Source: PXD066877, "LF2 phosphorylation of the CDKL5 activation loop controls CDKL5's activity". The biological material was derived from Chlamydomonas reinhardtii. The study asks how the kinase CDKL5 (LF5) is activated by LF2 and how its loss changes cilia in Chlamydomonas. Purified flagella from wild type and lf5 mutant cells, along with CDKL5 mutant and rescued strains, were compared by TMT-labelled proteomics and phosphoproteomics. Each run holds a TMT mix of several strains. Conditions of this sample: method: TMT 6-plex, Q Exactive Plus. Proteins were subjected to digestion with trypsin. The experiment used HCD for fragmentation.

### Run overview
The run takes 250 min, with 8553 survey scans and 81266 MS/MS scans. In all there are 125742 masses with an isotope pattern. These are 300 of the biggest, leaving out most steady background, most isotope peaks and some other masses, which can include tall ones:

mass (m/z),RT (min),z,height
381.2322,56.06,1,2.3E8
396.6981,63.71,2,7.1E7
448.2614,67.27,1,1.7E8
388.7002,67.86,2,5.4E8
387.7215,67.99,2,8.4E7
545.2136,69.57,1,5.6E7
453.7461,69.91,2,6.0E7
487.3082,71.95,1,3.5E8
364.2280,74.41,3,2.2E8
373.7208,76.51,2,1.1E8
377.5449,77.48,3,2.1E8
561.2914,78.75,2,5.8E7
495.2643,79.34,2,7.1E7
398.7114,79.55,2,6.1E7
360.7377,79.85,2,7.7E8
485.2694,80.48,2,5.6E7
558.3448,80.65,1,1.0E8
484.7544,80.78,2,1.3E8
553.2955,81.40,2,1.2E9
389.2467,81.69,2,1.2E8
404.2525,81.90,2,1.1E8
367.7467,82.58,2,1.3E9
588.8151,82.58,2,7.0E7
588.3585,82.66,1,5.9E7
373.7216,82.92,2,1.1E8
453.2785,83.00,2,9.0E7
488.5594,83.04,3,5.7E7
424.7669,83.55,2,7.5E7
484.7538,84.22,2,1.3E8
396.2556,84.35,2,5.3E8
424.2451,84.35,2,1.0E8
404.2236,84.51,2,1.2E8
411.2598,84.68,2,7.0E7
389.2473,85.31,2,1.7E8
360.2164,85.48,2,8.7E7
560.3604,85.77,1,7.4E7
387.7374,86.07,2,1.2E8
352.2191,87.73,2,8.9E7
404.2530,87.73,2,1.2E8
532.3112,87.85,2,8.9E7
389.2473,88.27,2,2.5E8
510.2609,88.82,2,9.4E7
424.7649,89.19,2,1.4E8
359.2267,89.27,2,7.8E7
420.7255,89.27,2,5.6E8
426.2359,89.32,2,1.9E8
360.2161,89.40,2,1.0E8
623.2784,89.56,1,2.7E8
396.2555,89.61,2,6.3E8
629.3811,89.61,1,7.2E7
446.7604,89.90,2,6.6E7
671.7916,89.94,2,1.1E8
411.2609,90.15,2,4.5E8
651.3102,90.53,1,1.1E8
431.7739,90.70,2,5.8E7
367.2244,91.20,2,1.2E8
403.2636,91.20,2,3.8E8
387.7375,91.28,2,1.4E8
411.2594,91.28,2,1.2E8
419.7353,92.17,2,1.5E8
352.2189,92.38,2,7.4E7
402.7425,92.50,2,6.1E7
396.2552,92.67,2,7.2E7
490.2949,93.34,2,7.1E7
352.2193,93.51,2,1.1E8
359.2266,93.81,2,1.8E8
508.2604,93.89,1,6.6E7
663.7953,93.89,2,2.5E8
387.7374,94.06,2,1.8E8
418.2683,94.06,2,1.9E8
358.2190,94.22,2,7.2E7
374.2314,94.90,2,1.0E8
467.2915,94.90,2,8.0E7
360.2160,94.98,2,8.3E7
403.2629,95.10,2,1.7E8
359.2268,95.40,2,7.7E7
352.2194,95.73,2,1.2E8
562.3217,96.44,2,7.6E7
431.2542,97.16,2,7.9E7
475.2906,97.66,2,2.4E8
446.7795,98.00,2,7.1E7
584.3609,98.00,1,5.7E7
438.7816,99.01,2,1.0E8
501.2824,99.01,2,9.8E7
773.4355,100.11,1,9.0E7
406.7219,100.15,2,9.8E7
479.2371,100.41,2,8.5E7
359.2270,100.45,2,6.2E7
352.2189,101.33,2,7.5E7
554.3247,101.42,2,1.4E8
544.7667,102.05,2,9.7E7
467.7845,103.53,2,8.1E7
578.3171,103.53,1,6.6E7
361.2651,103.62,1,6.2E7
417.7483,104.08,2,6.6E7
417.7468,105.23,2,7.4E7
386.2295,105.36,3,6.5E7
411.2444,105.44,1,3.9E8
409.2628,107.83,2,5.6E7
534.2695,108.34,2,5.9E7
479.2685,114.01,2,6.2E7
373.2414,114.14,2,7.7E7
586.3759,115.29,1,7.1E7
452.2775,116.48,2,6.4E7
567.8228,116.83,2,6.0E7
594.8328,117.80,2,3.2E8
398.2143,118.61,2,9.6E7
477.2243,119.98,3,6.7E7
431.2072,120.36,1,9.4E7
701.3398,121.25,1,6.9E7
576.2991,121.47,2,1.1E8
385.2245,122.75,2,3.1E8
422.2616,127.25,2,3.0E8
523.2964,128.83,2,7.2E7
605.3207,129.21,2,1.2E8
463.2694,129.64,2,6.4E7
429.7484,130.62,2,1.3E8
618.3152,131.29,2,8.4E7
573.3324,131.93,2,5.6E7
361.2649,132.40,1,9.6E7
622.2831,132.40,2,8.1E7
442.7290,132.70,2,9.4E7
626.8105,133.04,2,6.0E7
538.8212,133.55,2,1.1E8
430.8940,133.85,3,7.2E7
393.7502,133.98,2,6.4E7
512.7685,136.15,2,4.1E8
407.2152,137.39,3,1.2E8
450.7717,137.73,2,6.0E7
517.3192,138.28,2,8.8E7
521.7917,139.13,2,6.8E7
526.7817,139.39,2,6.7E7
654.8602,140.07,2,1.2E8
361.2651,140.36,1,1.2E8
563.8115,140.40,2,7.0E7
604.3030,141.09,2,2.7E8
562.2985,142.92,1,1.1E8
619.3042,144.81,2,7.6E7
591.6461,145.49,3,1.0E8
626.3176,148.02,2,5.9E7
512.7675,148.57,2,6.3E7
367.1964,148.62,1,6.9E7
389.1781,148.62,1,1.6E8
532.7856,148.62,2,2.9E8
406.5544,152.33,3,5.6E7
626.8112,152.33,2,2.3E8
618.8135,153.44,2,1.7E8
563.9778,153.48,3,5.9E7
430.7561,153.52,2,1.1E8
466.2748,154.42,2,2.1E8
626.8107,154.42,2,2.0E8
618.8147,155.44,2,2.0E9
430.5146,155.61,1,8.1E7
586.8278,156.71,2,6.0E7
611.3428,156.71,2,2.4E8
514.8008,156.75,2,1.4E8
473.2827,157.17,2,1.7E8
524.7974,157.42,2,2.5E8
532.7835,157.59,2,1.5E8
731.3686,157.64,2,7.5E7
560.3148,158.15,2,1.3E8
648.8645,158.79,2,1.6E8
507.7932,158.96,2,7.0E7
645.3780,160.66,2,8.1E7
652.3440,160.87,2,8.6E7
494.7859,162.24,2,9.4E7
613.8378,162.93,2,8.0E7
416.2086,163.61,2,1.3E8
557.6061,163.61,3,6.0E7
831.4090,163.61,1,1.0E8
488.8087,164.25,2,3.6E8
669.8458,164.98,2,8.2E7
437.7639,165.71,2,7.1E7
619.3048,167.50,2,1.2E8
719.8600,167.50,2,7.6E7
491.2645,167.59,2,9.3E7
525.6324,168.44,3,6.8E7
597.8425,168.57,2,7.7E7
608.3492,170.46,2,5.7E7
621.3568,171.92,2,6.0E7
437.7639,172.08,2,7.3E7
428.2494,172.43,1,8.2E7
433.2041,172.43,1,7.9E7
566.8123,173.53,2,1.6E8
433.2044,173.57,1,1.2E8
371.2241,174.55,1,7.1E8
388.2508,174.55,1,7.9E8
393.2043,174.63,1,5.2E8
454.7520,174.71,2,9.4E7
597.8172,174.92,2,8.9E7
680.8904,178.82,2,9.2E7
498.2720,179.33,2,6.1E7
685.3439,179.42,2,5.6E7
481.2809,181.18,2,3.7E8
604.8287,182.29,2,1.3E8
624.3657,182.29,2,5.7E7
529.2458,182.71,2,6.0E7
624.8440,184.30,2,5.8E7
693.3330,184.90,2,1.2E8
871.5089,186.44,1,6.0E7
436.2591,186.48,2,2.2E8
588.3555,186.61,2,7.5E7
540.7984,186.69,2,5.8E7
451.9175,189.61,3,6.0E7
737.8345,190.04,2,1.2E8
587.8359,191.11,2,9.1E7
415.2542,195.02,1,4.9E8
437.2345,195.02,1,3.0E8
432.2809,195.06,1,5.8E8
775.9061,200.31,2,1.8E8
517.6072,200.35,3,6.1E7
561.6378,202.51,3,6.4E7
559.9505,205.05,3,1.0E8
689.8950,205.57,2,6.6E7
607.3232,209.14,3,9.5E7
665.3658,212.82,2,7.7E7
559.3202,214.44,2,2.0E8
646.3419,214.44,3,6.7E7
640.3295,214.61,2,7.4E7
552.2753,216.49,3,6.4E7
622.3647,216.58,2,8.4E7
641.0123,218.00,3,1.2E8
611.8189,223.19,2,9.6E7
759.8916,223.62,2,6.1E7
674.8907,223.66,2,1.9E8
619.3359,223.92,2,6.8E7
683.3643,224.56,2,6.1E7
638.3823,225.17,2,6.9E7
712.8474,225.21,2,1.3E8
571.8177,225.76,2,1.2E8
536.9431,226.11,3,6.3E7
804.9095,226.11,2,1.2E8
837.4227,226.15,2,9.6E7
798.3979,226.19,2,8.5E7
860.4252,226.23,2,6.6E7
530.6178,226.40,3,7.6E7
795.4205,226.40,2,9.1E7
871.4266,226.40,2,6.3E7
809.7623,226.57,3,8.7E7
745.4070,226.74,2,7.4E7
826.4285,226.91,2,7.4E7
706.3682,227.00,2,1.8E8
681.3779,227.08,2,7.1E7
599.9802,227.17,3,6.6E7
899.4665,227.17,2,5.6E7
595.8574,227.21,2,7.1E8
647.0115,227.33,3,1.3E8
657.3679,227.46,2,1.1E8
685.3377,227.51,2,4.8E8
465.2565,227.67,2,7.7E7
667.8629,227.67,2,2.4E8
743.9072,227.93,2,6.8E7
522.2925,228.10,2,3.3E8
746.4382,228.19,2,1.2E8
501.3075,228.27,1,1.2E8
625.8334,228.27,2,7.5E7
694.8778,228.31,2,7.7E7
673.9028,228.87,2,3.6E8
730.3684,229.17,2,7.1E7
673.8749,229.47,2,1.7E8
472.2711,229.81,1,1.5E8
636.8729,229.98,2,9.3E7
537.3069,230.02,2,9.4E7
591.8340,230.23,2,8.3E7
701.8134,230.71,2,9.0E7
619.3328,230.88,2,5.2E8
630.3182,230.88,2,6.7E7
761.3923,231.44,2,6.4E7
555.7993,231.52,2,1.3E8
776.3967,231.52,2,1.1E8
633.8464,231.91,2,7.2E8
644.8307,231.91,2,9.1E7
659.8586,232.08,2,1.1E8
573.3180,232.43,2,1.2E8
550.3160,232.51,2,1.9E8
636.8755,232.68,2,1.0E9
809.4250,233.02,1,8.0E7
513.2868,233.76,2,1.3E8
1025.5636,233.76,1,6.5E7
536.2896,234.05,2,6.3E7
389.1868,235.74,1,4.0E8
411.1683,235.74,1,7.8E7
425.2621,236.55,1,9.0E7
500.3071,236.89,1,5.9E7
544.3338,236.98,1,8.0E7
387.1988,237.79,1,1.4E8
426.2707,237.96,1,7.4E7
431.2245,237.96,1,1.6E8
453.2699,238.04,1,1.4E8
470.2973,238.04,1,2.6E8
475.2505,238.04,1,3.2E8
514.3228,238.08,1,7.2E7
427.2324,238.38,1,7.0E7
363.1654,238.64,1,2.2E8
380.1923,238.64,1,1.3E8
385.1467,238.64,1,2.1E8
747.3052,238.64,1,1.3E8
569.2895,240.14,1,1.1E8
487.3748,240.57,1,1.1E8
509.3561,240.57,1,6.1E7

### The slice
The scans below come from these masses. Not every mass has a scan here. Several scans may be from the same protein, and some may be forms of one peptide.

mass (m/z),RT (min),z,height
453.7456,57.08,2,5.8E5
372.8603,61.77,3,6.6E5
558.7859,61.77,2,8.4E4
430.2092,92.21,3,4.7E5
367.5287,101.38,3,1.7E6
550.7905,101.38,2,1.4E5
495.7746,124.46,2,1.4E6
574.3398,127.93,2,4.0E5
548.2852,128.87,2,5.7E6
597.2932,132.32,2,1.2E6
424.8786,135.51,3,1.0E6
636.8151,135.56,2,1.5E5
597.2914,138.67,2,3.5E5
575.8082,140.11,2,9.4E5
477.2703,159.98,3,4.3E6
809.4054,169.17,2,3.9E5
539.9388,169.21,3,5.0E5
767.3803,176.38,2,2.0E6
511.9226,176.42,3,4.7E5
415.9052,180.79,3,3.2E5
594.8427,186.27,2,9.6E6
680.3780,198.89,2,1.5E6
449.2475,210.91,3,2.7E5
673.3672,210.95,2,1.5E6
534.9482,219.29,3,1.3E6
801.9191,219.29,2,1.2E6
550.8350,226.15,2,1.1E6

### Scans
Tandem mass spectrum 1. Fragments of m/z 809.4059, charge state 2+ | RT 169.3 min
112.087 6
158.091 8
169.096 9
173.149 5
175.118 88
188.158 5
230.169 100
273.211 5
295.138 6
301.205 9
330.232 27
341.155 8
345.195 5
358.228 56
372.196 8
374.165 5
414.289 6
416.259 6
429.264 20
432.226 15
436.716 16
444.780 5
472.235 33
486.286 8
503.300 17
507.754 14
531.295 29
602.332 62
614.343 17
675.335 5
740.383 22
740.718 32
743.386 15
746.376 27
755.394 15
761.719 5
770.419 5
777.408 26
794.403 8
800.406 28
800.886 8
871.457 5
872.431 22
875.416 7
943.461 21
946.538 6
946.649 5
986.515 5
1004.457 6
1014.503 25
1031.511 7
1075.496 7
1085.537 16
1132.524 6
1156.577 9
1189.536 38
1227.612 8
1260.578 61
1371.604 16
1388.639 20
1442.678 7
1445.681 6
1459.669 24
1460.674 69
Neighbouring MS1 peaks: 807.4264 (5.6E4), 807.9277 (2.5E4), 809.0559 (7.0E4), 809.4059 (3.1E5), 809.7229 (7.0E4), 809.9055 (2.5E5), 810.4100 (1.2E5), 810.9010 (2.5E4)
Candidate: [TMT6plex]-QAGGAEEAAAAASER
Confidence in the match: 99%
Could also be: none
Peaks accounted for: {"imm. R-NH3": 112.087, "y1-NH3": 158.091, "y1": 175.118, "cleaved tag": 230.169, "a1": 330.232, "b1": 358.228, "y3-NH3": 374.165, "b2": 429.264, "b3": 486.286, "b5": 614.343, "y7": 675.335, "b6": 743.386, "y8": 746.376, "prec-NH3 2+": 800.886, "b7": 872.431, "y9": 875.416, "b8": 943.461, "y10": 1004.457, "b9": 1014.503, "y11": 1075.496, "b10": 1085.537, "y12": 1132.524, "b11": 1156.577, "y13": 1189.536, "b12": 1227.612, "y14": 1260.578}

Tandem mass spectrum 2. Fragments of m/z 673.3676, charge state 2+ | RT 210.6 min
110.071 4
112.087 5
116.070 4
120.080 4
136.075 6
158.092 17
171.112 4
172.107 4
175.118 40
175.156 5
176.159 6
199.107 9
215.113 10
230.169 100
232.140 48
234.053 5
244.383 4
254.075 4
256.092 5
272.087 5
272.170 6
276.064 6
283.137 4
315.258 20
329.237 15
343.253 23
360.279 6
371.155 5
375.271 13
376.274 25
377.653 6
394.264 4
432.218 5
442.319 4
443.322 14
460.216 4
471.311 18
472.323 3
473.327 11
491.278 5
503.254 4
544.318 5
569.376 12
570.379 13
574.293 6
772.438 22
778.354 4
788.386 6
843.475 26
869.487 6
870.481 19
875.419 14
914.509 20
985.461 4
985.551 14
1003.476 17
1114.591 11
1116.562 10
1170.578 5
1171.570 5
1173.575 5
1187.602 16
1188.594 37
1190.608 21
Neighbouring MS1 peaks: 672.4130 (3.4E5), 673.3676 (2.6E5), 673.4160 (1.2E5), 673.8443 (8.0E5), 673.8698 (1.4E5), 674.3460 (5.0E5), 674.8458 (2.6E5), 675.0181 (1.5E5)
Candidate: [TMT6plex]-LQSDVAAAEGR
Confidence in the match: 99%
Could also be: none
Peaks accounted for: {"imm. R-NH3": 112.087, "y1-NH3": 158.092, "int(VA)": 171.112, "y1": 175.118, "y2-NH3": 215.113, "cleaved tag": 230.169, "y2": 232.140, "a1": 315.258, "b1": 343.253, "y4": 432.218, "b2": 471.311, "y5": 503.254, "y6": 574.293, "b5": 772.438, "y8": 788.386, "b6": 843.475, "y9": 875.419, "b7": 914.509, "y10-H2O": 985.461, "b8": 985.551, "y10": 1003.476, "b9": 1114.591}

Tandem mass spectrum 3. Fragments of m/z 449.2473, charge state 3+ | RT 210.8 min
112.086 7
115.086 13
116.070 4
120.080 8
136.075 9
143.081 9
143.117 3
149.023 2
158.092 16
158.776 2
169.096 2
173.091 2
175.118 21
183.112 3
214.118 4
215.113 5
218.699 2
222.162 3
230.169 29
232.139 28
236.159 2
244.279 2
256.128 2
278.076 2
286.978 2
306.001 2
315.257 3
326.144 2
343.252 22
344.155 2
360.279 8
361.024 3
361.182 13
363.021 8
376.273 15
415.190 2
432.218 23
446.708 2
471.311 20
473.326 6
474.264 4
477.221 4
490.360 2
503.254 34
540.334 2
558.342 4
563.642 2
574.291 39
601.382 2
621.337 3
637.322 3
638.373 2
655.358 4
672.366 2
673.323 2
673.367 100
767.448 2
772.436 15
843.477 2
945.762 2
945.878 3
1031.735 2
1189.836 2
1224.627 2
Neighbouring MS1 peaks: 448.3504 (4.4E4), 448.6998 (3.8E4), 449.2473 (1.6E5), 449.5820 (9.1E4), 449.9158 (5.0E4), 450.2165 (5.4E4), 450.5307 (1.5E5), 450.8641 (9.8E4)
Same neutral mass as scan 2, in a different charge state and at about the same time. Shared peaks include that scan's b2, b5, b6, y1, y2, y4, y5 and y6.
Candidate: [TMT6plex]-LQSDVAAAEGR
Confidence in the match: 99%
Could also be: none
Peaks accounted for: {"imm. R-NH3": 112.086, "int(AA-CO)": 115.086, "int(AA)": 143.081, "y1-NH3": 158.092, "y1": 175.118, "int(AAA)": 214.118, "y2-NH3": 215.113, "cleaved tag": 230.169, "y2": 232.139, "a1": 315.257, "b1": 343.252, "y3-NH3": 344.155, "y3": 361.182, "y4-NH3": 415.190, "y4": 432.218, "b2": 471.311, "y5": 503.254, "b3-H2O": 540.334, "b3": 558.342, "y6": 574.291, "b4-H2O": 655.358, "b4": 673.367, "b5": 772.436, "b6": 843.477}

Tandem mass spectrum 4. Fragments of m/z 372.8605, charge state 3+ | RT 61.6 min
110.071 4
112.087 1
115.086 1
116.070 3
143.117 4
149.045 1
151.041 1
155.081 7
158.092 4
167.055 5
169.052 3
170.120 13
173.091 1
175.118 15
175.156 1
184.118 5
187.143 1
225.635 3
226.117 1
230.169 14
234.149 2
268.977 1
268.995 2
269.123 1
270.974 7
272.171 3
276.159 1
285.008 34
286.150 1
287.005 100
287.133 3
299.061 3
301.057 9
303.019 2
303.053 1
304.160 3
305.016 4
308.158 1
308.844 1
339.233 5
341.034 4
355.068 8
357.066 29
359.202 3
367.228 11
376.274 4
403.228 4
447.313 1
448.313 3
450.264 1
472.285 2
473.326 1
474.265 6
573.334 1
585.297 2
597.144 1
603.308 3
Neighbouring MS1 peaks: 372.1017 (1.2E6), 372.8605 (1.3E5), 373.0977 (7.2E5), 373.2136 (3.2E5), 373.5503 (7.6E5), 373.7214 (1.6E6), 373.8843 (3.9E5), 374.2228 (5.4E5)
Candidate: [TMT6plex]-HM[Oxidation]EAVER
Confidence in the match: 99%
Could also be: none
Peaks accounted for: {"imm. H": 110.071, "imm. R-NH3": 112.087, "y1-NH3": 158.092, "y1": 175.118, "b1 2+": 184.118, "cleaved tag": 230.169, "y2-H2O": 286.150, "y2-NH3": 287.133, "y2": 304.160, "a1": 339.233, "b1": 367.228, "y3": 403.228, "b2-CH4SO": 450.264, "y4": 474.265, "y5-H2O": 585.297, "y5": 603.308}

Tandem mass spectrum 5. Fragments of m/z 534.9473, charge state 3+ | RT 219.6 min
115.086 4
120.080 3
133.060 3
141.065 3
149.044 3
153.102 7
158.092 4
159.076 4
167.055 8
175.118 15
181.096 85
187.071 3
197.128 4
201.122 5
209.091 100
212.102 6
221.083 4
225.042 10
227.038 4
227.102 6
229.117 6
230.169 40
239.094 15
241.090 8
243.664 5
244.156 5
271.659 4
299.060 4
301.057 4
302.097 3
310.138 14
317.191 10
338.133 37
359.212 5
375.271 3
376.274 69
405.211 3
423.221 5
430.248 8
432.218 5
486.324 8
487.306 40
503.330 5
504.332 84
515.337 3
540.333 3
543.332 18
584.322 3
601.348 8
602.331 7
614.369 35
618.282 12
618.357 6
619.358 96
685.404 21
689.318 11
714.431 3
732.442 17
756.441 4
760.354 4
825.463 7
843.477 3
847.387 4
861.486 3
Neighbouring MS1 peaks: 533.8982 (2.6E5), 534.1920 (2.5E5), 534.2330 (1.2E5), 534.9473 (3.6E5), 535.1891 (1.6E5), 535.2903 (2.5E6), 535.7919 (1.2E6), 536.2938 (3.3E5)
Candidate: [TMT6plex]-EALAAASAAGEDAAR
Confidence in the match: 99%
Could also be: none
Peaks accounted for: {"y1-NH3": 158.092, "y1": 175.118, "cleaved tag": 230.169, "y3": 317.191, "b1": 359.212, "b2": 430.248, "y4": 432.218, "a3": 515.337, "b3": 543.332, "b4": 614.369, "y6": 618.282, "b5": 685.404, "y7": 689.318, "b6": 756.441, "y8": 760.354, "b7-H2O": 825.463, "b7": 843.477, "y9": 847.387}

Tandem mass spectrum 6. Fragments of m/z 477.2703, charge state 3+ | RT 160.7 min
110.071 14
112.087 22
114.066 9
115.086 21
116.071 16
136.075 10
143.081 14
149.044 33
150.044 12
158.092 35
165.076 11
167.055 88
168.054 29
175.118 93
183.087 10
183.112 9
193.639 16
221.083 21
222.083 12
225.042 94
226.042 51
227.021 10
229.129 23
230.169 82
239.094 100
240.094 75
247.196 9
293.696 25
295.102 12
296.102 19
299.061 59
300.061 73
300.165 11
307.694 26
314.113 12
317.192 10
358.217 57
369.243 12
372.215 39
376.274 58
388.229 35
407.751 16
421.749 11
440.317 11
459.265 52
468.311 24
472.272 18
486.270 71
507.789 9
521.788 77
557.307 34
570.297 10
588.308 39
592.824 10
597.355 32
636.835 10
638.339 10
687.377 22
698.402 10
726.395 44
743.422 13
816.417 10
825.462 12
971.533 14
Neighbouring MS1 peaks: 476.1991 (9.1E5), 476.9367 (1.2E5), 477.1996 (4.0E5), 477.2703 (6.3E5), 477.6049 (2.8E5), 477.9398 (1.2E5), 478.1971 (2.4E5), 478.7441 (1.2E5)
Candidate: [TMT6plex]-RVEEVEAAAAR
Confidence in the match: 99%
Could also be: none
Peaks accounted for: {"imm. R-NH3": 112.087, "y1-NH3": 158.092, "y1": 175.118, "b1 2+": 193.639, "y2-NH3": 229.129, "cleaved tag": 230.169, "y3-NH3": 300.165, "b3 2+": 307.694, "y3": 317.192, "b4 2+": 372.215, "y4": 388.229, "b5 2+": 421.749, "y5": 459.265, "b2-NH3": 468.311, "b6 2+": 486.270, "b7 2+": 521.788, "b8 2+": 557.307, "y6-H2O": 570.297, "y6": 588.308, "b9 2+": 592.824, "b3-NH3": 597.355, "y7": 687.377, "b4-NH3": 726.395, "b4": 743.422, "y8": 816.417, "b5-NH3": 825.462, "b6": 971.533}

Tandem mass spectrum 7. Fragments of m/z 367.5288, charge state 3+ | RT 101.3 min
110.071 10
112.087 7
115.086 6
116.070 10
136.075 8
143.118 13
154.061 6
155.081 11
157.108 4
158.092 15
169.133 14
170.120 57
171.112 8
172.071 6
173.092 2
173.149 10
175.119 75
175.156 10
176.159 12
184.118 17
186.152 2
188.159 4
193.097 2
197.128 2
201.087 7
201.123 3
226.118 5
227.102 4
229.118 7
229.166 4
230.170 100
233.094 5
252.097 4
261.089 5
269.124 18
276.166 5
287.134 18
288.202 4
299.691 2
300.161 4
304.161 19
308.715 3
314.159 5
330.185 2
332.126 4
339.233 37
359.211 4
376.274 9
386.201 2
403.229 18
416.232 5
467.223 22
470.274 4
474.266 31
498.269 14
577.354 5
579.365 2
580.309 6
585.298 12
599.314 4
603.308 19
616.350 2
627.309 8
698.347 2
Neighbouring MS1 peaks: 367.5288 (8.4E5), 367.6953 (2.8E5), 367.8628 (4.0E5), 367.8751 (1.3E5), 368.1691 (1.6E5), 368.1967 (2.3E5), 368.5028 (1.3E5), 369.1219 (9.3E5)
Relative to scan 4, this peptide measures about 16.00 Da lighter. Recurring here: scan 4's b1 2+, y1, y2, y3, y4 and y5.
Candidate: [TMT6plex]-HMEAVER
Confidence in the match: 99%
Could also be: none
Peaks accounted for: {"imm. H": 110.071, "imm. R-NH3": 112.087, "int(AV-CO)": 143.118, "y1-H2O": 157.108, "y1-NH3": 158.092, "int(AV)": 171.112, "int(EA-CO)": 173.092, "y1": 175.119, "b1 2+": 184.118, "int(EA)": 201.087, "int(VE-CO)": 201.123, "int(VE)": 229.118, "cleaved tag": 230.170, "int(ME-CO)": 233.094, "int(ME)": 261.089, "y2-NH3": 287.134, "y2": 304.161, "b3 2+": 314.159, "int(MEA)": 332.126, "a1": 339.233, "y3-NH3": 386.201, "y3": 403.229, "a2": 470.274, "y4": 474.266, "b2": 498.269, "y5-H2O": 585.298, "a3": 599.314, "y5": 603.308, "b3": 627.309, "b4": 698.347}

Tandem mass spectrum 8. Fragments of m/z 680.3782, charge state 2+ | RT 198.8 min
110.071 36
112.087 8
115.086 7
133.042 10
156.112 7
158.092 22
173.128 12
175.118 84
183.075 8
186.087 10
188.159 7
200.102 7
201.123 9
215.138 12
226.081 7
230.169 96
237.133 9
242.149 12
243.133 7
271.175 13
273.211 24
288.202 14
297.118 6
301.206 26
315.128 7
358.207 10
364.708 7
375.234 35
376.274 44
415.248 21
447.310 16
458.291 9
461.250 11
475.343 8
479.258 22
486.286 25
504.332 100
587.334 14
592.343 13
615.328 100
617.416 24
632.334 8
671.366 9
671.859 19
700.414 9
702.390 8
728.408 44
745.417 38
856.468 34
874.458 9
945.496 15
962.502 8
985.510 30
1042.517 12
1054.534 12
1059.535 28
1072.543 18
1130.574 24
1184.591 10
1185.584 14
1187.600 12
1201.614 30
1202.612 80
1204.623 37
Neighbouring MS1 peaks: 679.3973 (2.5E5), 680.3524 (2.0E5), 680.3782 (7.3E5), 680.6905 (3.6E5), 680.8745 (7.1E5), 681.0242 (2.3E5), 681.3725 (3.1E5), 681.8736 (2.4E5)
Candidate: [TMT6plex]-ANAELQESLR
Confidence in the match: 99%
Could also be: none
Peaks accounted for: {"imm. R-NH3": 112.087, "y1-NH3": 158.092, "int(SL-CO)": 173.128, "y1": 175.118, "int(NA)": 186.087, "int(SL)": 201.123, "int(EL-CO)": 215.138, "cleaved tag": 230.169, "int(LQ)": 242.149, "int(EL)": 243.133, "y2-NH3": 271.175, "a1": 273.211, "y2": 288.202, "int(NAE-H2O)": 297.118, "b1": 301.206, "int(NAE)": 315.128, "y3-NH3": 358.207, "y3": 375.234, "b2": 415.248, "a3": 458.291, "b3": 486.286, "a4": 587.334, "b4": 615.328, "y5": 632.334, "prec-H2O 2+": 671.366, "prec-NH3 2+": 671.859, "a5": 700.414, "b5": 728.408, "y6": 745.417, "b6": 856.468, "y7": 874.458, "y8": 945.496, "b7": 985.510, "y9-NH3": 1042.517, "b8-H2O": 1054.534, "y9": 1059.535, "b8": 1072.543}

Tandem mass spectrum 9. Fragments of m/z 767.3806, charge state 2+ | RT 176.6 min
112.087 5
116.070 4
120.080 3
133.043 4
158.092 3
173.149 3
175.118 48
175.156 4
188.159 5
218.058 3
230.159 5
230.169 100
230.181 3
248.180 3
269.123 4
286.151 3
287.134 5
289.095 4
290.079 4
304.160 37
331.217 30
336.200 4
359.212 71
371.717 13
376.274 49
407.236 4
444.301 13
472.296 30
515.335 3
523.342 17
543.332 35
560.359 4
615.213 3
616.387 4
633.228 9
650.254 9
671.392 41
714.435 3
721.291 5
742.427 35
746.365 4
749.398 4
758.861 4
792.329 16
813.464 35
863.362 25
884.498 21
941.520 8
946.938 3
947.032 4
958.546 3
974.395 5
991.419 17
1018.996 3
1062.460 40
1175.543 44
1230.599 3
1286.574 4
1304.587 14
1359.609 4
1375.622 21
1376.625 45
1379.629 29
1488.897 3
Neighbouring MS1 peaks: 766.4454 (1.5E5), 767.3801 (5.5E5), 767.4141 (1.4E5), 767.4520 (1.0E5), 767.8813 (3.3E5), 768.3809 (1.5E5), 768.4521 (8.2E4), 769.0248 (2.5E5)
Candidate: [TMT6plex]-ELAQAAAGC[Carbamidomethyl]EER
Confidence in the match: 99%
Could also be: none
Peaks accounted for: {"imm. R-NH3": 112.087, "imm. C(cam)": 133.043, "y1-NH3": 158.092, "y1": 175.118, "int(GC[Carbamidomethyl])": 218.058, "cleaved tag": 230.169, "y2-H2O": 286.151, "y2-NH3": 287.134, "int(AGC[Carbamidomethyl])": 289.095, "int(C[Carbamidomethyl]E)": 290.079, "y2": 304.160, "a1": 331.217, "b1": 359.212, "a2": 444.301, "b2": 472.296, "a3": 515.335, "b3": 543.332, "y5-NH3": 633.228, "y5": 650.254, "b4": 671.392, "a5": 714.435, "y6": 721.291, "b5": 742.427, "prec-NH3 2+": 758.861, "y7": 792.329, "b6": 813.464, "y8": 863.362, "b7": 884.498, "b8": 941.520, "y9-NH3": 974.395, "y9": 991.419, "y10": 1062.460, "y11": 1175.543, "b10": 1230.599}

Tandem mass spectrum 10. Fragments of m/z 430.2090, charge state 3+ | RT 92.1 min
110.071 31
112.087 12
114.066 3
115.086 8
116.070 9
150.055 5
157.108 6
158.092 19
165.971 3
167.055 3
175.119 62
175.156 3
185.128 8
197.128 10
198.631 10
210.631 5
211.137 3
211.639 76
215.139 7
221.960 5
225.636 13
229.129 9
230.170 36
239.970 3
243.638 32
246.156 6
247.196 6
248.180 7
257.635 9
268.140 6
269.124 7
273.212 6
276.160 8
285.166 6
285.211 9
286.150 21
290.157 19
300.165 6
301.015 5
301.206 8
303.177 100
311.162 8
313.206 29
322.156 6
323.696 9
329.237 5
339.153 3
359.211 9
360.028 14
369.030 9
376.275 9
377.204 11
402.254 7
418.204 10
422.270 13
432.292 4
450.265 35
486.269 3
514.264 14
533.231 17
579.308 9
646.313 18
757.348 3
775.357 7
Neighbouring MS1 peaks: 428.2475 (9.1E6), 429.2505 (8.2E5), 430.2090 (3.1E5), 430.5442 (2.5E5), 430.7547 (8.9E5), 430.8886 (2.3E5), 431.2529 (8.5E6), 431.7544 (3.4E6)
Candidate: [TMT6plex]-M[Oxidation]HELDDQR
Confidence in the match: 99%
Could also be: none
Peaks accounted for: {"imm. H": 110.071, "imm. R-NH3": 112.087, "y1-H2O": 157.108, "y1-NH3": 158.092, "y1": 175.119, "cleaved tag": 230.170, "b2 2+": 257.635, "y2-H2O": 285.166, "y2-NH3": 286.150, "y2": 303.177, "b3 2+": 322.156, "b1": 377.204, "y3": 418.204, "b2-CH4SO": 450.265, "a2": 486.269, "b2": 514.264, "y4": 533.231, "b3-CH4SO": 579.308, "y5": 646.313, "y6-H2O": 757.348, "y6": 775.357}

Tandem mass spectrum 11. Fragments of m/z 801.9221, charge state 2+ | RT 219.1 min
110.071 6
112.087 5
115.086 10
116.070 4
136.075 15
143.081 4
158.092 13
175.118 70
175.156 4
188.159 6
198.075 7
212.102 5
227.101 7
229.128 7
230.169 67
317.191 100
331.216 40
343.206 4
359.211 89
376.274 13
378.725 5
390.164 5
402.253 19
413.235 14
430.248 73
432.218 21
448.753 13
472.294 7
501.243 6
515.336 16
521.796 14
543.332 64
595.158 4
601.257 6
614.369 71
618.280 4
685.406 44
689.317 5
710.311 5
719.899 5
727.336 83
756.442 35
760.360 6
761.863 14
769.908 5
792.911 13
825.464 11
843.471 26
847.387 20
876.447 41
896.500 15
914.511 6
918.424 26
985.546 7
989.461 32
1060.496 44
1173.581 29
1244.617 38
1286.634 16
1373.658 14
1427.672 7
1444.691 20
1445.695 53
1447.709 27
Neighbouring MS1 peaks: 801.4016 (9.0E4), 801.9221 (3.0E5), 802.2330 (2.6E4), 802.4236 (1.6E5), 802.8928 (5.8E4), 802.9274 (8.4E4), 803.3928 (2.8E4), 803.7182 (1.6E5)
The same neutral mass as scan 5, in a different charge state. Shared peaks include scan 5's b7, y1, y3, y4, y6, y7, y8 and y9.
Candidate: [TMT6plex]-EALAAASAAGEDAAR
Confidence in the match: 99%
Could also be: none
Peaks accounted for: {"imm. R-NH3": 112.087, "int(AA-CO)": 115.086, "int(AA)": 143.081, "y1-NH3": 158.092, "y1": 175.118, "y2-NH3": 229.128, "cleaved tag": 230.169, "y3": 317.191, "a1": 331.216, "b1": 359.211, "a2": 402.253, "b2": 430.248, "y4": 432.218, "a3": 515.336, "b3": 543.332, "y6-NH3": 601.257, "b4": 614.369, "y6": 618.280, "b5": 685.406, "y7": 689.317, "b6": 756.442, "y8": 760.360, "prec-H2O 2+": 792.911, "b7-H2O": 825.464, "b7": 843.471, "y9": 847.387, "b8-H2O": 896.500, "b8": 914.511, "y10": 918.424, "b9": 985.546, "y11": 989.461, "y12": 1060.496, "y13": 1173.581, "y14": 1244.617, "b12": 1286.634}

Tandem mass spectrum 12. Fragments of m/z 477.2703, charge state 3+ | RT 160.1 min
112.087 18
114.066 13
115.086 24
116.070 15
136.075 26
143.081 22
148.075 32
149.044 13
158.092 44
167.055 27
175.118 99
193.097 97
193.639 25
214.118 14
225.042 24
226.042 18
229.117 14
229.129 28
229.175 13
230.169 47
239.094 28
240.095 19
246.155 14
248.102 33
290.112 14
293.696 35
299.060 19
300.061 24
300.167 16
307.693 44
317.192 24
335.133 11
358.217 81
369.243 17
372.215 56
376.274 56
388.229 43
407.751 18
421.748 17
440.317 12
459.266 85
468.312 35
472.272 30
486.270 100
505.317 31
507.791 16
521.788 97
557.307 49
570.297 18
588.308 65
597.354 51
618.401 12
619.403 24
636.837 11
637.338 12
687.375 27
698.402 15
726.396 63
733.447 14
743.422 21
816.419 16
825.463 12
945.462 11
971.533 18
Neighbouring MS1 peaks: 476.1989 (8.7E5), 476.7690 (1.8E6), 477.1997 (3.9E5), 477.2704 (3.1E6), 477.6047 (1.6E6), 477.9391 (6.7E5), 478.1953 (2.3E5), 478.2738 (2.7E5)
The same precursor as scan 6. The peaks in common include scan 6's b8 2+, y1, y3, y4, y5, y6, y7 and y8.
Candidate: [TMT6plex]-RVEEVEAAAAR
Confidence in the match: 99%
Could also be: none
Peaks accounted for: {"imm. R-NH3": 112.087, "int(AA-CO)": 115.086, "int(AA)": 143.081, "y1-NH3": 158.092, "y1": 175.118, "b1 2+": 193.639, "int(AAA)": 214.118, "int(VE)": 229.117, "y2-NH3": 229.129, "cleaved tag": 230.169, "y2": 246.155, "y3-NH3": 300.167, "b3 2+": 307.693, "y3": 317.192, "b4 2+": 372.215, "y4": 388.229, "b5 2+": 421.748, "y5": 459.266, "b2-NH3": 468.312, "b6 2+": 486.270, "b7 2+": 521.788, "b8 2+": 557.307, "y6-H2O": 570.297, "y6": 588.308, "b3-NH3": 597.354, "y7": 687.375, "b4-NH3": 726.396, "b4": 743.422, "y8": 816.419, "b5-NH3": 825.463, "y9": 945.462, "b6": 971.533}

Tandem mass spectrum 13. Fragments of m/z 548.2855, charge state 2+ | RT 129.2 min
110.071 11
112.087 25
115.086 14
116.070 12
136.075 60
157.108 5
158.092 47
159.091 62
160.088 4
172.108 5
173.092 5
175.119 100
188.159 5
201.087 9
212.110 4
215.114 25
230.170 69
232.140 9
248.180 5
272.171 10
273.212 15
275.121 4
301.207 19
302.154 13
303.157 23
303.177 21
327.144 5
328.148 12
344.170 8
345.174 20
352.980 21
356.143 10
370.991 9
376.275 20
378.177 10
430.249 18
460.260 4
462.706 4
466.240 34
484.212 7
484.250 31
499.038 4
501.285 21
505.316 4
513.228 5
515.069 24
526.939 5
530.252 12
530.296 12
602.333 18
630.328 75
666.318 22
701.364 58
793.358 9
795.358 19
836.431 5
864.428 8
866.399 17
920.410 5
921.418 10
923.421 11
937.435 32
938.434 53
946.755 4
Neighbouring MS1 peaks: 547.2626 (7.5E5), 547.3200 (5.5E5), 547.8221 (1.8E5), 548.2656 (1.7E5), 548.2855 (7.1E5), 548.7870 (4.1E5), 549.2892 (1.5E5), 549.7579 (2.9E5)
Candidate: [TMT6plex]-AEAEAYGR
Confidence in the match: 99%
Could also be: none
Peaks accounted for: {"imm. R-NH3": 112.087, "imm. Y": 136.075, "y1-H2O": 157.108, "y1-NH3": 158.092, "int(EA-CO)": 173.092, "y1": 175.119, "int(EA)": 201.087, "y2-NH3": 215.114, "cleaved tag": 230.170, "y2": 232.140, "a1": 273.212, "b1": 301.207, "y3-NH3": 378.177, "b2": 430.249, "y4": 466.240, "b3": 501.285, "a4": 602.333, "b4": 630.328, "y6": 666.318, "b5": 701.364, "y7": 795.358, "a6": 836.431, "b6": 864.428}

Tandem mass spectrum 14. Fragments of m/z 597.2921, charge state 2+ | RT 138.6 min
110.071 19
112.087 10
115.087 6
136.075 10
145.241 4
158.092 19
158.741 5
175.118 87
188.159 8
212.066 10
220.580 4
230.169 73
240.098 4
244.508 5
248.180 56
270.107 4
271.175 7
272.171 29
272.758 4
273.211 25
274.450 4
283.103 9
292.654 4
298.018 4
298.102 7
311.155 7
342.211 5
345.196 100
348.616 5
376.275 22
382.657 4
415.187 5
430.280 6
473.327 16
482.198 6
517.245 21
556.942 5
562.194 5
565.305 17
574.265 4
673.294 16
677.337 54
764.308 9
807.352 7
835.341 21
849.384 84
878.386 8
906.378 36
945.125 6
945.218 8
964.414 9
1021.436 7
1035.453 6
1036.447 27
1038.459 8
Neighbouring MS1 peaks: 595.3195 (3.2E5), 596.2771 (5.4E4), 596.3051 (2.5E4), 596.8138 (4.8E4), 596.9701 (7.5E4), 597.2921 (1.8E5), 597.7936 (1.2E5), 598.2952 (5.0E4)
Candidate: [TMT6plex]-DGDSC[Carbamidomethyl]AALR
Confidence in the match: 99%
Could also be: none
Peaks accounted for: {"imm. R-NH3": 112.087, "y1-NH3": 158.092, "y1": 175.118, "cleaved tag": 230.169, "y2-NH3": 271.175, "y3-NH3": 342.211, "b1": 345.196, "b3": 517.245, "y6": 677.337, "b5": 764.308, "a6": 807.352, "b6": 835.341, "y8": 849.384, "a7": 878.386, "b7": 906.378}

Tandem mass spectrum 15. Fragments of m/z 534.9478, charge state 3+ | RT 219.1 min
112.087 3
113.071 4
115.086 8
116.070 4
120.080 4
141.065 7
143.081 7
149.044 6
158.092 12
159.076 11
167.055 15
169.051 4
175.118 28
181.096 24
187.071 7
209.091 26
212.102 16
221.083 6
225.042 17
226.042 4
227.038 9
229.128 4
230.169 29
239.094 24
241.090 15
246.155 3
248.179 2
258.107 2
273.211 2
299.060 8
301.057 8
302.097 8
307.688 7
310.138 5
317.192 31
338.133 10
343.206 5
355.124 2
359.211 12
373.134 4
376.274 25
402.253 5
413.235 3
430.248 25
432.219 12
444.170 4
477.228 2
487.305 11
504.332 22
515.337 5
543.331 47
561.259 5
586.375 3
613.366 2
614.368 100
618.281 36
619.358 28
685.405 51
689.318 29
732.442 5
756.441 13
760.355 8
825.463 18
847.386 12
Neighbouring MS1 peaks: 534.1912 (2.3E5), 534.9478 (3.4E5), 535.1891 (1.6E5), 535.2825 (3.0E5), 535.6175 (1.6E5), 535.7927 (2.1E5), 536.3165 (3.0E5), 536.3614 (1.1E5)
Same precursor as scan 5. Shared peaks include that scan's b6, y1, y3, y4, y6, y7, y8 and y9.
Candidate: [TMT6plex]-EALAAASAAGEDAAR
Confidence in the match: 99%
Could also be: none
Peaks accounted for: {"imm. R-NH3": 112.087, "int(AA-CO)": 115.086, "int(AS-H2O)": 141.065, "int(AA)": 143.081, "y1-NH3": 158.092, "int(AS)": 159.076, "y1": 175.118, "int(GE)": 187.071, "y2-NH3": 229.128, "cleaved tag": 230.169, "y2": 246.155, "int(AGE)": 258.107, "int(GED)": 302.097, "y3": 317.192, "b1": 359.211, "int(AGED)": 373.134, "a2": 402.253, "b2": 430.248, "y4": 432.219, "a3": 515.337, "b3": 543.331, "y5": 561.259, "a4": 586.375, "b4": 614.368, "y6": 618.281, "b5": 685.405, "y7": 689.318, "b6": 756.441, "y8": 760.355, "b7-H2O": 825.463, "y9": 847.386}

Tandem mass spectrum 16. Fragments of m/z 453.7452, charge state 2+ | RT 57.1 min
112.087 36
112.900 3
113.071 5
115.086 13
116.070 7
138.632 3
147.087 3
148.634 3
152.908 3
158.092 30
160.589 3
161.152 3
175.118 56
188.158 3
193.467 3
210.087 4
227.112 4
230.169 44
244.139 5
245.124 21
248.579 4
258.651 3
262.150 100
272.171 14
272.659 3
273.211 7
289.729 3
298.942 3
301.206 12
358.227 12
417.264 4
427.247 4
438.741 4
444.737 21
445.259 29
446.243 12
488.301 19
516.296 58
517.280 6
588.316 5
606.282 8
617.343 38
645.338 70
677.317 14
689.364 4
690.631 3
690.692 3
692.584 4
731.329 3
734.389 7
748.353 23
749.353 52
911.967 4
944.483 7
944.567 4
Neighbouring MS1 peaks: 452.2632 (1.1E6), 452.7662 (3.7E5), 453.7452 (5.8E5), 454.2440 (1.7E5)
Candidate: [TMT6plex]-AGSAESR
Confidence in the match: 85%
Could also be: none
Peaks accounted for: {"imm. R-NH3": 112.087, "y1-NH3": 158.092, "y1": 175.118, "cleaved tag": 230.169, "y2-H2O": 244.139, "y2-NH3": 245.124, "y2": 262.150, "a1": 273.211, "b1": 301.206, "b2": 358.227, "a3": 417.264, "b3-H2O": 427.247, "prec-H2O 2+": 444.737, "b3": 445.259, "a4": 488.301, "b4": 516.296, "y6": 606.282, "a5": 617.343, "b5": 645.338}

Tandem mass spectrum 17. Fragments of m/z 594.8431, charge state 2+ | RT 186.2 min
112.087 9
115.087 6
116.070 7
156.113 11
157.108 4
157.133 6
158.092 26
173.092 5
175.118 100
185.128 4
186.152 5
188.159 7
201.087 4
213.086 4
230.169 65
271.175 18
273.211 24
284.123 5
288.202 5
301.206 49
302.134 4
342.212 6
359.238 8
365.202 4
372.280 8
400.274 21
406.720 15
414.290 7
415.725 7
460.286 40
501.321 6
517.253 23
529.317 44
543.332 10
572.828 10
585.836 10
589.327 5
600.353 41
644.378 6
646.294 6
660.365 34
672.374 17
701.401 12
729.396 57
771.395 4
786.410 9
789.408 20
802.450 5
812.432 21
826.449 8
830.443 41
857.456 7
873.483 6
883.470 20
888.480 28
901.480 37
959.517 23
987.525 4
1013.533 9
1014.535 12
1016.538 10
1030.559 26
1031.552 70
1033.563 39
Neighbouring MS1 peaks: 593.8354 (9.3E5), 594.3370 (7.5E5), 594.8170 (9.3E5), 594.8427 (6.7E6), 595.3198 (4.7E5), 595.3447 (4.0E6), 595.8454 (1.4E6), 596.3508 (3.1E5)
Candidate: [TMT6plex]-AVEAETALR
Confidence in the match: 99%
Could also be: none
Peaks accounted for: {"imm. R-NH3": 112.087, "y1-H2O": 157.108, "int(AL-CO)": 157.133, "y1-NH3": 158.092, "int(TA)": 173.092, "y1": 175.118, "int(AL)": 185.128, "int(EA)": 201.087, "cleaved tag": 230.169, "y2-NH3": 271.175, "a1": 273.211, "int(AET-H2O)": 284.123, "y2": 288.202, "b1": 301.206, "int(AET)": 302.134, "y3-NH3": 342.212, "y3": 359.238, "a2": 372.280, "b2": 400.274, "y4": 460.286, "a3": 501.321, "b3": 529.317, "prec-H2O 2+": 585.836, "y5": 589.327, "b4": 600.353, "y6": 660.365, "a5": 701.401, "b5": 729.396, "y7-H2O": 771.395, "y7": 789.408, "a6": 802.450, "b6-H2O": 812.432, "b6": 830.443, "a7": 873.483, "b7-H2O": 883.470, "y8": 888.480, "b7": 901.480}
Probable co-eluting peptide: [TMT6plex]-ALEEPGMGR/2 at m/z 594.82, with b2 414.290, y5 517.253, b3 543.332, y6 646.294, b4 672.374, b6 826.449

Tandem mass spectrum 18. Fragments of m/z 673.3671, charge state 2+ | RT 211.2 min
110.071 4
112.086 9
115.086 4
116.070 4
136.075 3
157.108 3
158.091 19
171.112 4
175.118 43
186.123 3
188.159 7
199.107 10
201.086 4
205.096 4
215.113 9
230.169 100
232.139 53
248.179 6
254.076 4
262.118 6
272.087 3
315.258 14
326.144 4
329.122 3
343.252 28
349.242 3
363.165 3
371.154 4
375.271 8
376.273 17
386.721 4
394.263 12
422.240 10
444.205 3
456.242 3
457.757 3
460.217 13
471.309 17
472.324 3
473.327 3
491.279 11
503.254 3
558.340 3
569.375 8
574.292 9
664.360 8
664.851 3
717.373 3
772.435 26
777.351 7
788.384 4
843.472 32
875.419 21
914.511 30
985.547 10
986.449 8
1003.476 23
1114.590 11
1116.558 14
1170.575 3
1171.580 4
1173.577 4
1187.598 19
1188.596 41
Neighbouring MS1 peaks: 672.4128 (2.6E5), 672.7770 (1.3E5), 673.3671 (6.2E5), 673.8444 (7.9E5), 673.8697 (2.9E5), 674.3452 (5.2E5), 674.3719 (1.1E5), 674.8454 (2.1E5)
Same neutral mass as scan 3, in a different charge state and at about the same time. Recurring here: that scan's b2, b3, b5, b6, y1, y2, y5 and y6.
Candidate: [TMT6plex]-LQSDVAAAEGR
Confidence in the match: 99%
Could also be: none
Peaks accounted for: {"imm. R-NH3": 112.086, "y1-H2O": 157.108, "y1-NH3": 158.091, "int(VA)": 171.112, "y1": 175.118, "int(AE)": 201.086, "y2-NH3": 215.113, "cleaved tag": 230.169, "y2": 232.139, "a1": 315.258, "b1": 343.252, "b2": 471.309, "y5": 503.254, "b3": 558.340, "y6": 574.292, "prec-H2O 2+": 664.360, "prec-NH3 2+": 664.851, "b5": 772.435, "y8": 788.384, "b6": 843.472, "y9": 875.419, "b7": 914.511, "b8": 985.547, "y10-NH3": 986.449, "y10": 1003.476, "b9": 1114.590}

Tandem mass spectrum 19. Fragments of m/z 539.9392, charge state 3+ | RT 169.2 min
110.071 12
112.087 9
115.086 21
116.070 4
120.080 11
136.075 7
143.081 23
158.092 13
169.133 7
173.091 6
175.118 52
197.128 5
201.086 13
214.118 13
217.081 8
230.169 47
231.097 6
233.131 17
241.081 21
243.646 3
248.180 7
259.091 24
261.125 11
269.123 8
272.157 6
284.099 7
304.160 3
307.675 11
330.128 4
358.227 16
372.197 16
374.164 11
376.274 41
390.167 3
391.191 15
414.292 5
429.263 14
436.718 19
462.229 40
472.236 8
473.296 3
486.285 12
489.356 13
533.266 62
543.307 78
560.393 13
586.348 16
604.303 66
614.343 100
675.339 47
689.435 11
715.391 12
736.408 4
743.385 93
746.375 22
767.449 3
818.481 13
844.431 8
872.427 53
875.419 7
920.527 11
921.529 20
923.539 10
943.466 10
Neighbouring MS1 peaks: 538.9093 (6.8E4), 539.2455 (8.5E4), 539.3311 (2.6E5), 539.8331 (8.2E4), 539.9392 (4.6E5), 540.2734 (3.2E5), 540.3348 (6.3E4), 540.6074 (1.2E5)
The same neutral mass as scan 1, at another charge and at about the same time. Shared peaks include that scan's b5, b6, b7, b8, y1, y7, y8 and y9.
Candidate: [TMT6plex]-QAGGAEEAAAAASER
Confidence in the match: 99%
Could also be: none
Peaks accounted for: {"imm. R-NH3": 112.087, "int(AA-CO)": 115.086, "int(AA)": 143.081, "y1-NH3": 158.092, "int(AE-CO)": 173.091, "y1": 175.118, "int(AE)": 201.086, "int(AAA)": 214.118, "int(SE)": 217.081, "cleaved tag": 230.169, "int(EE-CO)": 231.097, "int(EE-H2O)": 241.081, "int(EE)": 259.091, "y2": 304.160, "int(AEE)": 330.128, "b1": 358.227, "y3-NH3": 374.164, "y3": 391.191, "b2": 429.263, "y4": 462.229, "b3": 486.285, "y5": 533.266, "b4": 543.307, "a5": 586.348, "y6": 604.303, "b5": 614.343, "y7": 675.339, "a6": 715.391, "b6": 743.385, "y8": 746.375, "a7": 844.431, "b7": 872.427, "y9": 875.419, "b8": 943.466}

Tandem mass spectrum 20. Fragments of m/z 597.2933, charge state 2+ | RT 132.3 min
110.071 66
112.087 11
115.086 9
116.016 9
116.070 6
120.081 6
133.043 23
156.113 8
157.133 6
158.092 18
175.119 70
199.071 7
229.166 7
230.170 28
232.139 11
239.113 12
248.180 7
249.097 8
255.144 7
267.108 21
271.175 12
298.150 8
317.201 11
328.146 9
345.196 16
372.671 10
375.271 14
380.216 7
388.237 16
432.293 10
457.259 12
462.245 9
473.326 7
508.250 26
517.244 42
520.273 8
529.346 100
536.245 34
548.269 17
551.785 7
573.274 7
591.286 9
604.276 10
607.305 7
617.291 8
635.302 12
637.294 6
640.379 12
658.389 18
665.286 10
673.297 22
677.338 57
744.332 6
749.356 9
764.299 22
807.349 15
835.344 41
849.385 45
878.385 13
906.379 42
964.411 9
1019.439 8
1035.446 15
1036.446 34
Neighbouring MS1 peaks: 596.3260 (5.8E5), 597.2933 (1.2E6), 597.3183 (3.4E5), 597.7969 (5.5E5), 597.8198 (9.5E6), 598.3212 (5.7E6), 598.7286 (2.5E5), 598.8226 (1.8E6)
The same precursor as scan 14, but 6 min earlier. Recurring here: that scan's b1, b3, b5, b6, b7, y1, y6 and y8.
Candidate: [TMT6plex]-DGDSC[Carbamidomethyl]AALR
Confidence in the match: 99%
Could also be: none
Peaks accounted for: {"imm. R-NH3": 112.087, "imm. C(cam)": 133.043, "y1-NH3": 158.092, "y1": 175.119, "cleaved tag": 230.170, "y2-NH3": 271.175, "a1": 317.201, "b1": 345.196, "b3": 517.244, "y5-NH3": 573.274, "b4": 604.276, "y6": 677.338, "b5": 764.299, "a6": 807.349, "b6": 835.344, "y8": 849.385, "a7": 878.385, "b7": 906.379}

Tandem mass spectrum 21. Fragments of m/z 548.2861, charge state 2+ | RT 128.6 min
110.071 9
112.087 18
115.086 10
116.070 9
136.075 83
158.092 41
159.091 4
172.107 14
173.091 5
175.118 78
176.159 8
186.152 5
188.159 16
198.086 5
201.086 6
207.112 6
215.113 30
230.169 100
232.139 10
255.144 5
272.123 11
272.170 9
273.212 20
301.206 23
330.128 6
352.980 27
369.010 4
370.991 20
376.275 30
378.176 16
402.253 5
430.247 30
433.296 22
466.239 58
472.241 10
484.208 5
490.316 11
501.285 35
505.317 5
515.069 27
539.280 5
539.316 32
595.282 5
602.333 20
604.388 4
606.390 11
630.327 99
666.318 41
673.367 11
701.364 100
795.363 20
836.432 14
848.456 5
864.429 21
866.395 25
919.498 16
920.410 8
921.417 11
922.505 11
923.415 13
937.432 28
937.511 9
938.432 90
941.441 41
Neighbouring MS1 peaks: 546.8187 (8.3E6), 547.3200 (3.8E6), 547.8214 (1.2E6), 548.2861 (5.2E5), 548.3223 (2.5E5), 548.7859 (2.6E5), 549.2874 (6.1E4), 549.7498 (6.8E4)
Same precursor as scan 13. Recurring here: that scan's b4, b5, b6, y1, y2, y4, y6 and y7.
Candidate: [TMT6plex]-AEAEAYGR
Confidence in the match: 99%
Could also be: none
Peaks accounted for: {"imm. R-NH3": 112.087, "imm. Y": 136.075, "y1-NH3": 158.092, "int(EA-CO)": 173.091, "y1": 175.118, "int(EA)": 201.086, "y2-NH3": 215.113, "cleaved tag": 230.169, "y2": 232.139, "int(AEA)": 272.123, "a1": 273.212, "b1": 301.206, "int(EAE)": 330.128, "y3-NH3": 378.176, "a2": 402.253, "b2": 430.247, "y4": 466.239, "b3": 501.285, "prec-H2O 2+": 539.280, "y5": 595.282, "a4": 602.333, "b4": 630.327, "y6": 666.318, "a5": 673.367, "b5": 701.364, "y7": 795.363, "a6": 836.432, "b6": 864.429}

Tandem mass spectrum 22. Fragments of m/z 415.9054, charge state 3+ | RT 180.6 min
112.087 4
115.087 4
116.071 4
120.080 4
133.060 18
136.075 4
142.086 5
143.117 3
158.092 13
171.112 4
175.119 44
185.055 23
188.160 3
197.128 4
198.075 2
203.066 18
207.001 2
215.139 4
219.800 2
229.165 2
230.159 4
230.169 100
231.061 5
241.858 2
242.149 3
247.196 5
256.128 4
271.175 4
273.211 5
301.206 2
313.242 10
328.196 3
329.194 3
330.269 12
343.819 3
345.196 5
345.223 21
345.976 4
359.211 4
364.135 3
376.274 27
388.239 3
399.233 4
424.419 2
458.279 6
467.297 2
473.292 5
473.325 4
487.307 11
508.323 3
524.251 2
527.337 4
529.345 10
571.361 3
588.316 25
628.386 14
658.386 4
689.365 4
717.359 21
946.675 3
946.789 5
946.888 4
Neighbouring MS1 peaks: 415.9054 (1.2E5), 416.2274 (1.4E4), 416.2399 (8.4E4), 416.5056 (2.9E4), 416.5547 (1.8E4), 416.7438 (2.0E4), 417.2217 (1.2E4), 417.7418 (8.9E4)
Candidate: [TMT6plex]-ASAEELAAVR
Confidence in the match: 80%
Could also be: none
Peaks accounted for: {"imm. R-NH3": 112.087, "y1-NH3": 158.092, "y1": 175.119, "cleaved tag": 230.169, "int(AAV)": 242.149, "a1": 273.211, "b1": 301.206, "y3-NH3": 328.196, "y3": 345.223, "b2": 388.239, "y4-NH3": 399.233, "y5": 529.345, "b4": 588.316, "y6": 658.386, "a5": 689.365, "b5": 717.359}

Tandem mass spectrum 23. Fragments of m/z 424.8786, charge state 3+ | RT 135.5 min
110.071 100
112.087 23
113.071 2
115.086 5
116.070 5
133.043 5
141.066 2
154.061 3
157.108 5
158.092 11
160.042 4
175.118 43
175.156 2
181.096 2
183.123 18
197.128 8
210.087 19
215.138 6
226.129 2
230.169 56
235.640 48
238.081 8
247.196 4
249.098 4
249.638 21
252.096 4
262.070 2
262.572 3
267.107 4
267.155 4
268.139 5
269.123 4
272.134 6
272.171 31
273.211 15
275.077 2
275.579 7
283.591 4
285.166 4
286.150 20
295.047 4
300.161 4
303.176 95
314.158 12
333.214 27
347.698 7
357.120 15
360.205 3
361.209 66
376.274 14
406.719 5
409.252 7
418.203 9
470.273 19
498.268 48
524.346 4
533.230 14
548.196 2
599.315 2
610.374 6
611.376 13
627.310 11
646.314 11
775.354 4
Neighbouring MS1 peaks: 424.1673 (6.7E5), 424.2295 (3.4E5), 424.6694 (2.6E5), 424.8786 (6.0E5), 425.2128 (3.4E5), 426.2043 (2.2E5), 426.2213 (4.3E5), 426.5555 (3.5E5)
Against scan 10, this peptide measures about 15.99 Da lighter. The peaks in common include that scan's y1, y2, y3, y4, y5 and y6. Moved by the same mass, divided by the ion's charge: that scan's b1 to 361.209, b2 to 498.268, b2 2+ to 249.638, b3 2+ to 314.158.
Candidate: [TMT6plex]-MHELDDQR
Confidence in the match: 99%
Could also be: none
Peaks accounted for: {"imm. H": 110.071, "imm. R-NH3": 112.087, "y1-H2O": 157.108, "y1-NH3": 158.092, "y1": 175.118, "cleaved tag": 230.169, "int(HE-H2O)": 249.098, "b2 2+": 249.638, "int(HE)": 267.107, "y2-H2O": 285.166, "y2-NH3": 286.150, "y2": 303.176, "b3 2+": 314.158, "a1": 333.214, "b1": 361.209, "y3": 418.203, "a2": 470.273, "b2": 498.268, "y4": 533.230, "a3": 599.315, "b3": 627.310, "y5": 646.314, "y6": 775.354}

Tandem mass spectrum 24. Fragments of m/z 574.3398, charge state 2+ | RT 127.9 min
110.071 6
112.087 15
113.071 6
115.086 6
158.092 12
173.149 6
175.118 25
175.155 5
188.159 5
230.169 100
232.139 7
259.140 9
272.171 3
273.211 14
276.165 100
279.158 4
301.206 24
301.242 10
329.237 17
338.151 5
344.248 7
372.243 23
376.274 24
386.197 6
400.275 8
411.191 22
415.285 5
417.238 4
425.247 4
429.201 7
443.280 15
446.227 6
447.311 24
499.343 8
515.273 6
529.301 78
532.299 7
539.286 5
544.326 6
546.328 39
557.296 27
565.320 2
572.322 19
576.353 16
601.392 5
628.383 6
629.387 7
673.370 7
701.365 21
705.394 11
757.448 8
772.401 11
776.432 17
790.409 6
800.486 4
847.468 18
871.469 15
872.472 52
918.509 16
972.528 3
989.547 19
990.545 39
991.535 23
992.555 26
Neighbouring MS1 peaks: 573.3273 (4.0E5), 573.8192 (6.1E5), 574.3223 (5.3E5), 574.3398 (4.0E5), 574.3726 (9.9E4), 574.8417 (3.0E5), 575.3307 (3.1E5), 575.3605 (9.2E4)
Candidate: [TMT6plex]-AAAEEAK[TMT6plex]
Confidence in the match: 99%
Could also be: none
Peaks accounted for: {"cleaved tag": 230.169, "a1": 273.211, "b1": 301.206, "a2": 344.248, "b2": 372.243, "y1": 376.274, "a3": 415.285, "b3": 443.280, "y2": 447.311, "a4": 544.326, "b4": 572.322, "y3": 576.353, "a5": 673.370, "b5": 701.365, "y4": 705.394, "b6": 772.401, "y5": 776.432, "y6": 847.468}

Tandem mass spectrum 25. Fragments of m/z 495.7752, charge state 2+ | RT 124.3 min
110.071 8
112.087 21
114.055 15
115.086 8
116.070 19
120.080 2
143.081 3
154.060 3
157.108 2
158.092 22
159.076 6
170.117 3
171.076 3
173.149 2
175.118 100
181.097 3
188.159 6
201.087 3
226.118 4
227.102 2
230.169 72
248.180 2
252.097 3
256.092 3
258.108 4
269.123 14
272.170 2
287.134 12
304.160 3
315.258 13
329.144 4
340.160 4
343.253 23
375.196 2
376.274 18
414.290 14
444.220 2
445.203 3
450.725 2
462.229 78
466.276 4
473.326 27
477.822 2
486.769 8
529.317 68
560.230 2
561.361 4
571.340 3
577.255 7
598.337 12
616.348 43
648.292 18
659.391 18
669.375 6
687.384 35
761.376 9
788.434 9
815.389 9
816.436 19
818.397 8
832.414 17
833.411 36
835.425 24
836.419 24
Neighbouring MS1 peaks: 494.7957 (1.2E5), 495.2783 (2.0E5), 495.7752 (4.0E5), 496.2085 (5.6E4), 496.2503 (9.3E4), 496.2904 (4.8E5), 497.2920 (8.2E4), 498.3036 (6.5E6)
Candidate: [TMT6plex]-LADSAER
Confidence in the match: 99%
Could also be: none
Peaks accounted for: {"imm. R-NH3": 112.087, "y1-H2O": 157.108, "y1-NH3": 158.092, "int(SA)": 159.076, "y1": 175.118, "int(AE)": 201.087, "cleaved tag": 230.169, "y2-NH3": 287.134, "y2": 304.160, "a1": 315.258, "b1": 343.253, "y3": 375.196, "b2": 414.290, "y4-H2O": 444.220, "y4-NH3": 445.203, "y4": 462.229, "prec-H2O 2+": 486.769, "b3": 529.317, "y5-NH3": 560.230, "y5": 577.255, "b4-H2O": 598.337, "b4": 616.348, "y6": 648.292, "a5": 659.391, "b5-H2O": 669.375, "b5": 687.384}

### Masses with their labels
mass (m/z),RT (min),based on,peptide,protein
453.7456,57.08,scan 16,[TMT6plex]-AGSAESR,Uncharacterized protein (A0A2K3DNN1)
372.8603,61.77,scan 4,[TMT6plex]-HM[Oxidation]EAVER,Uncharacterized protein (A0A2K3DNN1)
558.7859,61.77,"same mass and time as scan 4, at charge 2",[TMT6plex]-HM[Oxidation]EAVER,Uncharacterized protein (A0A2K3DNN1)
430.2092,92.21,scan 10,[TMT6plex]-M[Oxidation]HELDDQR,Uncharacterized protein (A0A2K3DNN1)
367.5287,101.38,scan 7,[TMT6plex]-HMEAVER,Uncharacterized protein (A0A2K3DNN1)
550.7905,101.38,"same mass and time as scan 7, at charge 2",[TMT6plex]-HMEAVER,Uncharacterized protein (A0A2K3DNN1)
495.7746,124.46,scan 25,[TMT6plex]-LADSAER,Uncharacterized protein (A0A2K3DNN1)
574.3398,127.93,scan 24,[TMT6plex]-AAAEEAK[TMT6plex],Uncharacterized protein (A0A2K3DNN1)
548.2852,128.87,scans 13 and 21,[TMT6plex]-AEAEAYGR,Uncharacterized protein (A0A2K3DNN1)
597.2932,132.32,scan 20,[TMT6plex]-DGDSC[Carbamidomethyl]AALR,Uncharacterized protein (A0A2K3DNN1)
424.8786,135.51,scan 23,[TMT6plex]-MHELDDQR,Uncharacterized protein (A0A2K3DNN1)
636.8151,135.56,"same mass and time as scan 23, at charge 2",[TMT6plex]-MHELDDQR,Uncharacterized protein (A0A2K3DNN1)
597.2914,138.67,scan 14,[TMT6plex]-DGDSC[Carbamidomethyl]AALR,Uncharacterized protein (A0A2K3DNN1)
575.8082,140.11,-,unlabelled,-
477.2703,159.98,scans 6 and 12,[TMT6plex]-RVEEVEAAAAR,Uncharacterized protein (A0A2K3DNN1)
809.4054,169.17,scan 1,[TMT6plex]-QAGGAEEAAAAASER,Uncharacterized protein (A0A2K3DNN1)
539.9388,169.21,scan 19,[TMT6plex]-QAGGAEEAAAAASER,Uncharacterized protein (A0A2K3DNN1)
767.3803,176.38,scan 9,[TMT6plex]-ELAQAAAGC[Carbamidomethyl]EER,Uncharacterized protein (A0A2K3DNN1)
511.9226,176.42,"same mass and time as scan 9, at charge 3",[TMT6plex]-ELAQAAAGC[Carbamidomethyl]EER,Uncharacterized protein (A0A2K3DNN1)
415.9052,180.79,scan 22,[TMT6plex]-ASAEELAAVR (uncertain),"Uncharacterized protein (A8IFZ1), if the peptide is right"
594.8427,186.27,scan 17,[TMT6plex]-AVEAETALR,Uncharacterized protein (A0A2K3DNN1)
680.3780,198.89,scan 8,[TMT6plex]-ANAELQESLR,Uncharacterized protein (A0A2K3DNN1)
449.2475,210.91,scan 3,[TMT6plex]-LQSDVAAAEGR,Uncharacterized protein (A0A2K3DNN1)
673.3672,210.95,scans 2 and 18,[TMT6plex]-LQSDVAAAEGR,Uncharacterized protein (A0A2K3DNN1)
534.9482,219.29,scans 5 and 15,[TMT6plex]-EALAAASAAGEDAAR,Uncharacterized protein (A0A2K3DNN1)
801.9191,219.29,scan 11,[TMT6plex]-EALAAASAAGEDAAR,Uncharacterized protein (A0A2K3DNN1)
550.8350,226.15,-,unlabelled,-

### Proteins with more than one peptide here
- Scans 1, 2, 3, 4, 5, 6, 7, 8, 9, 10, 11, 12, 13, 14, 15, 16, 17, 18, 19, 20, 21, 23, 24 and 25: 14 peptides of Uncharacterized protein (CHLRE_06g275950v5, A0A2K3DNN1). These scans cover residues 795-804, 893-900, 913-923, 1213-1221, 1400-1406, 1480-1486, 1580-1586, 1594-1605, 1672-1686, 1846-1860, 1890-1898, 1902-1909, 1916-1922 and 1966-1976 of its 2136 residues.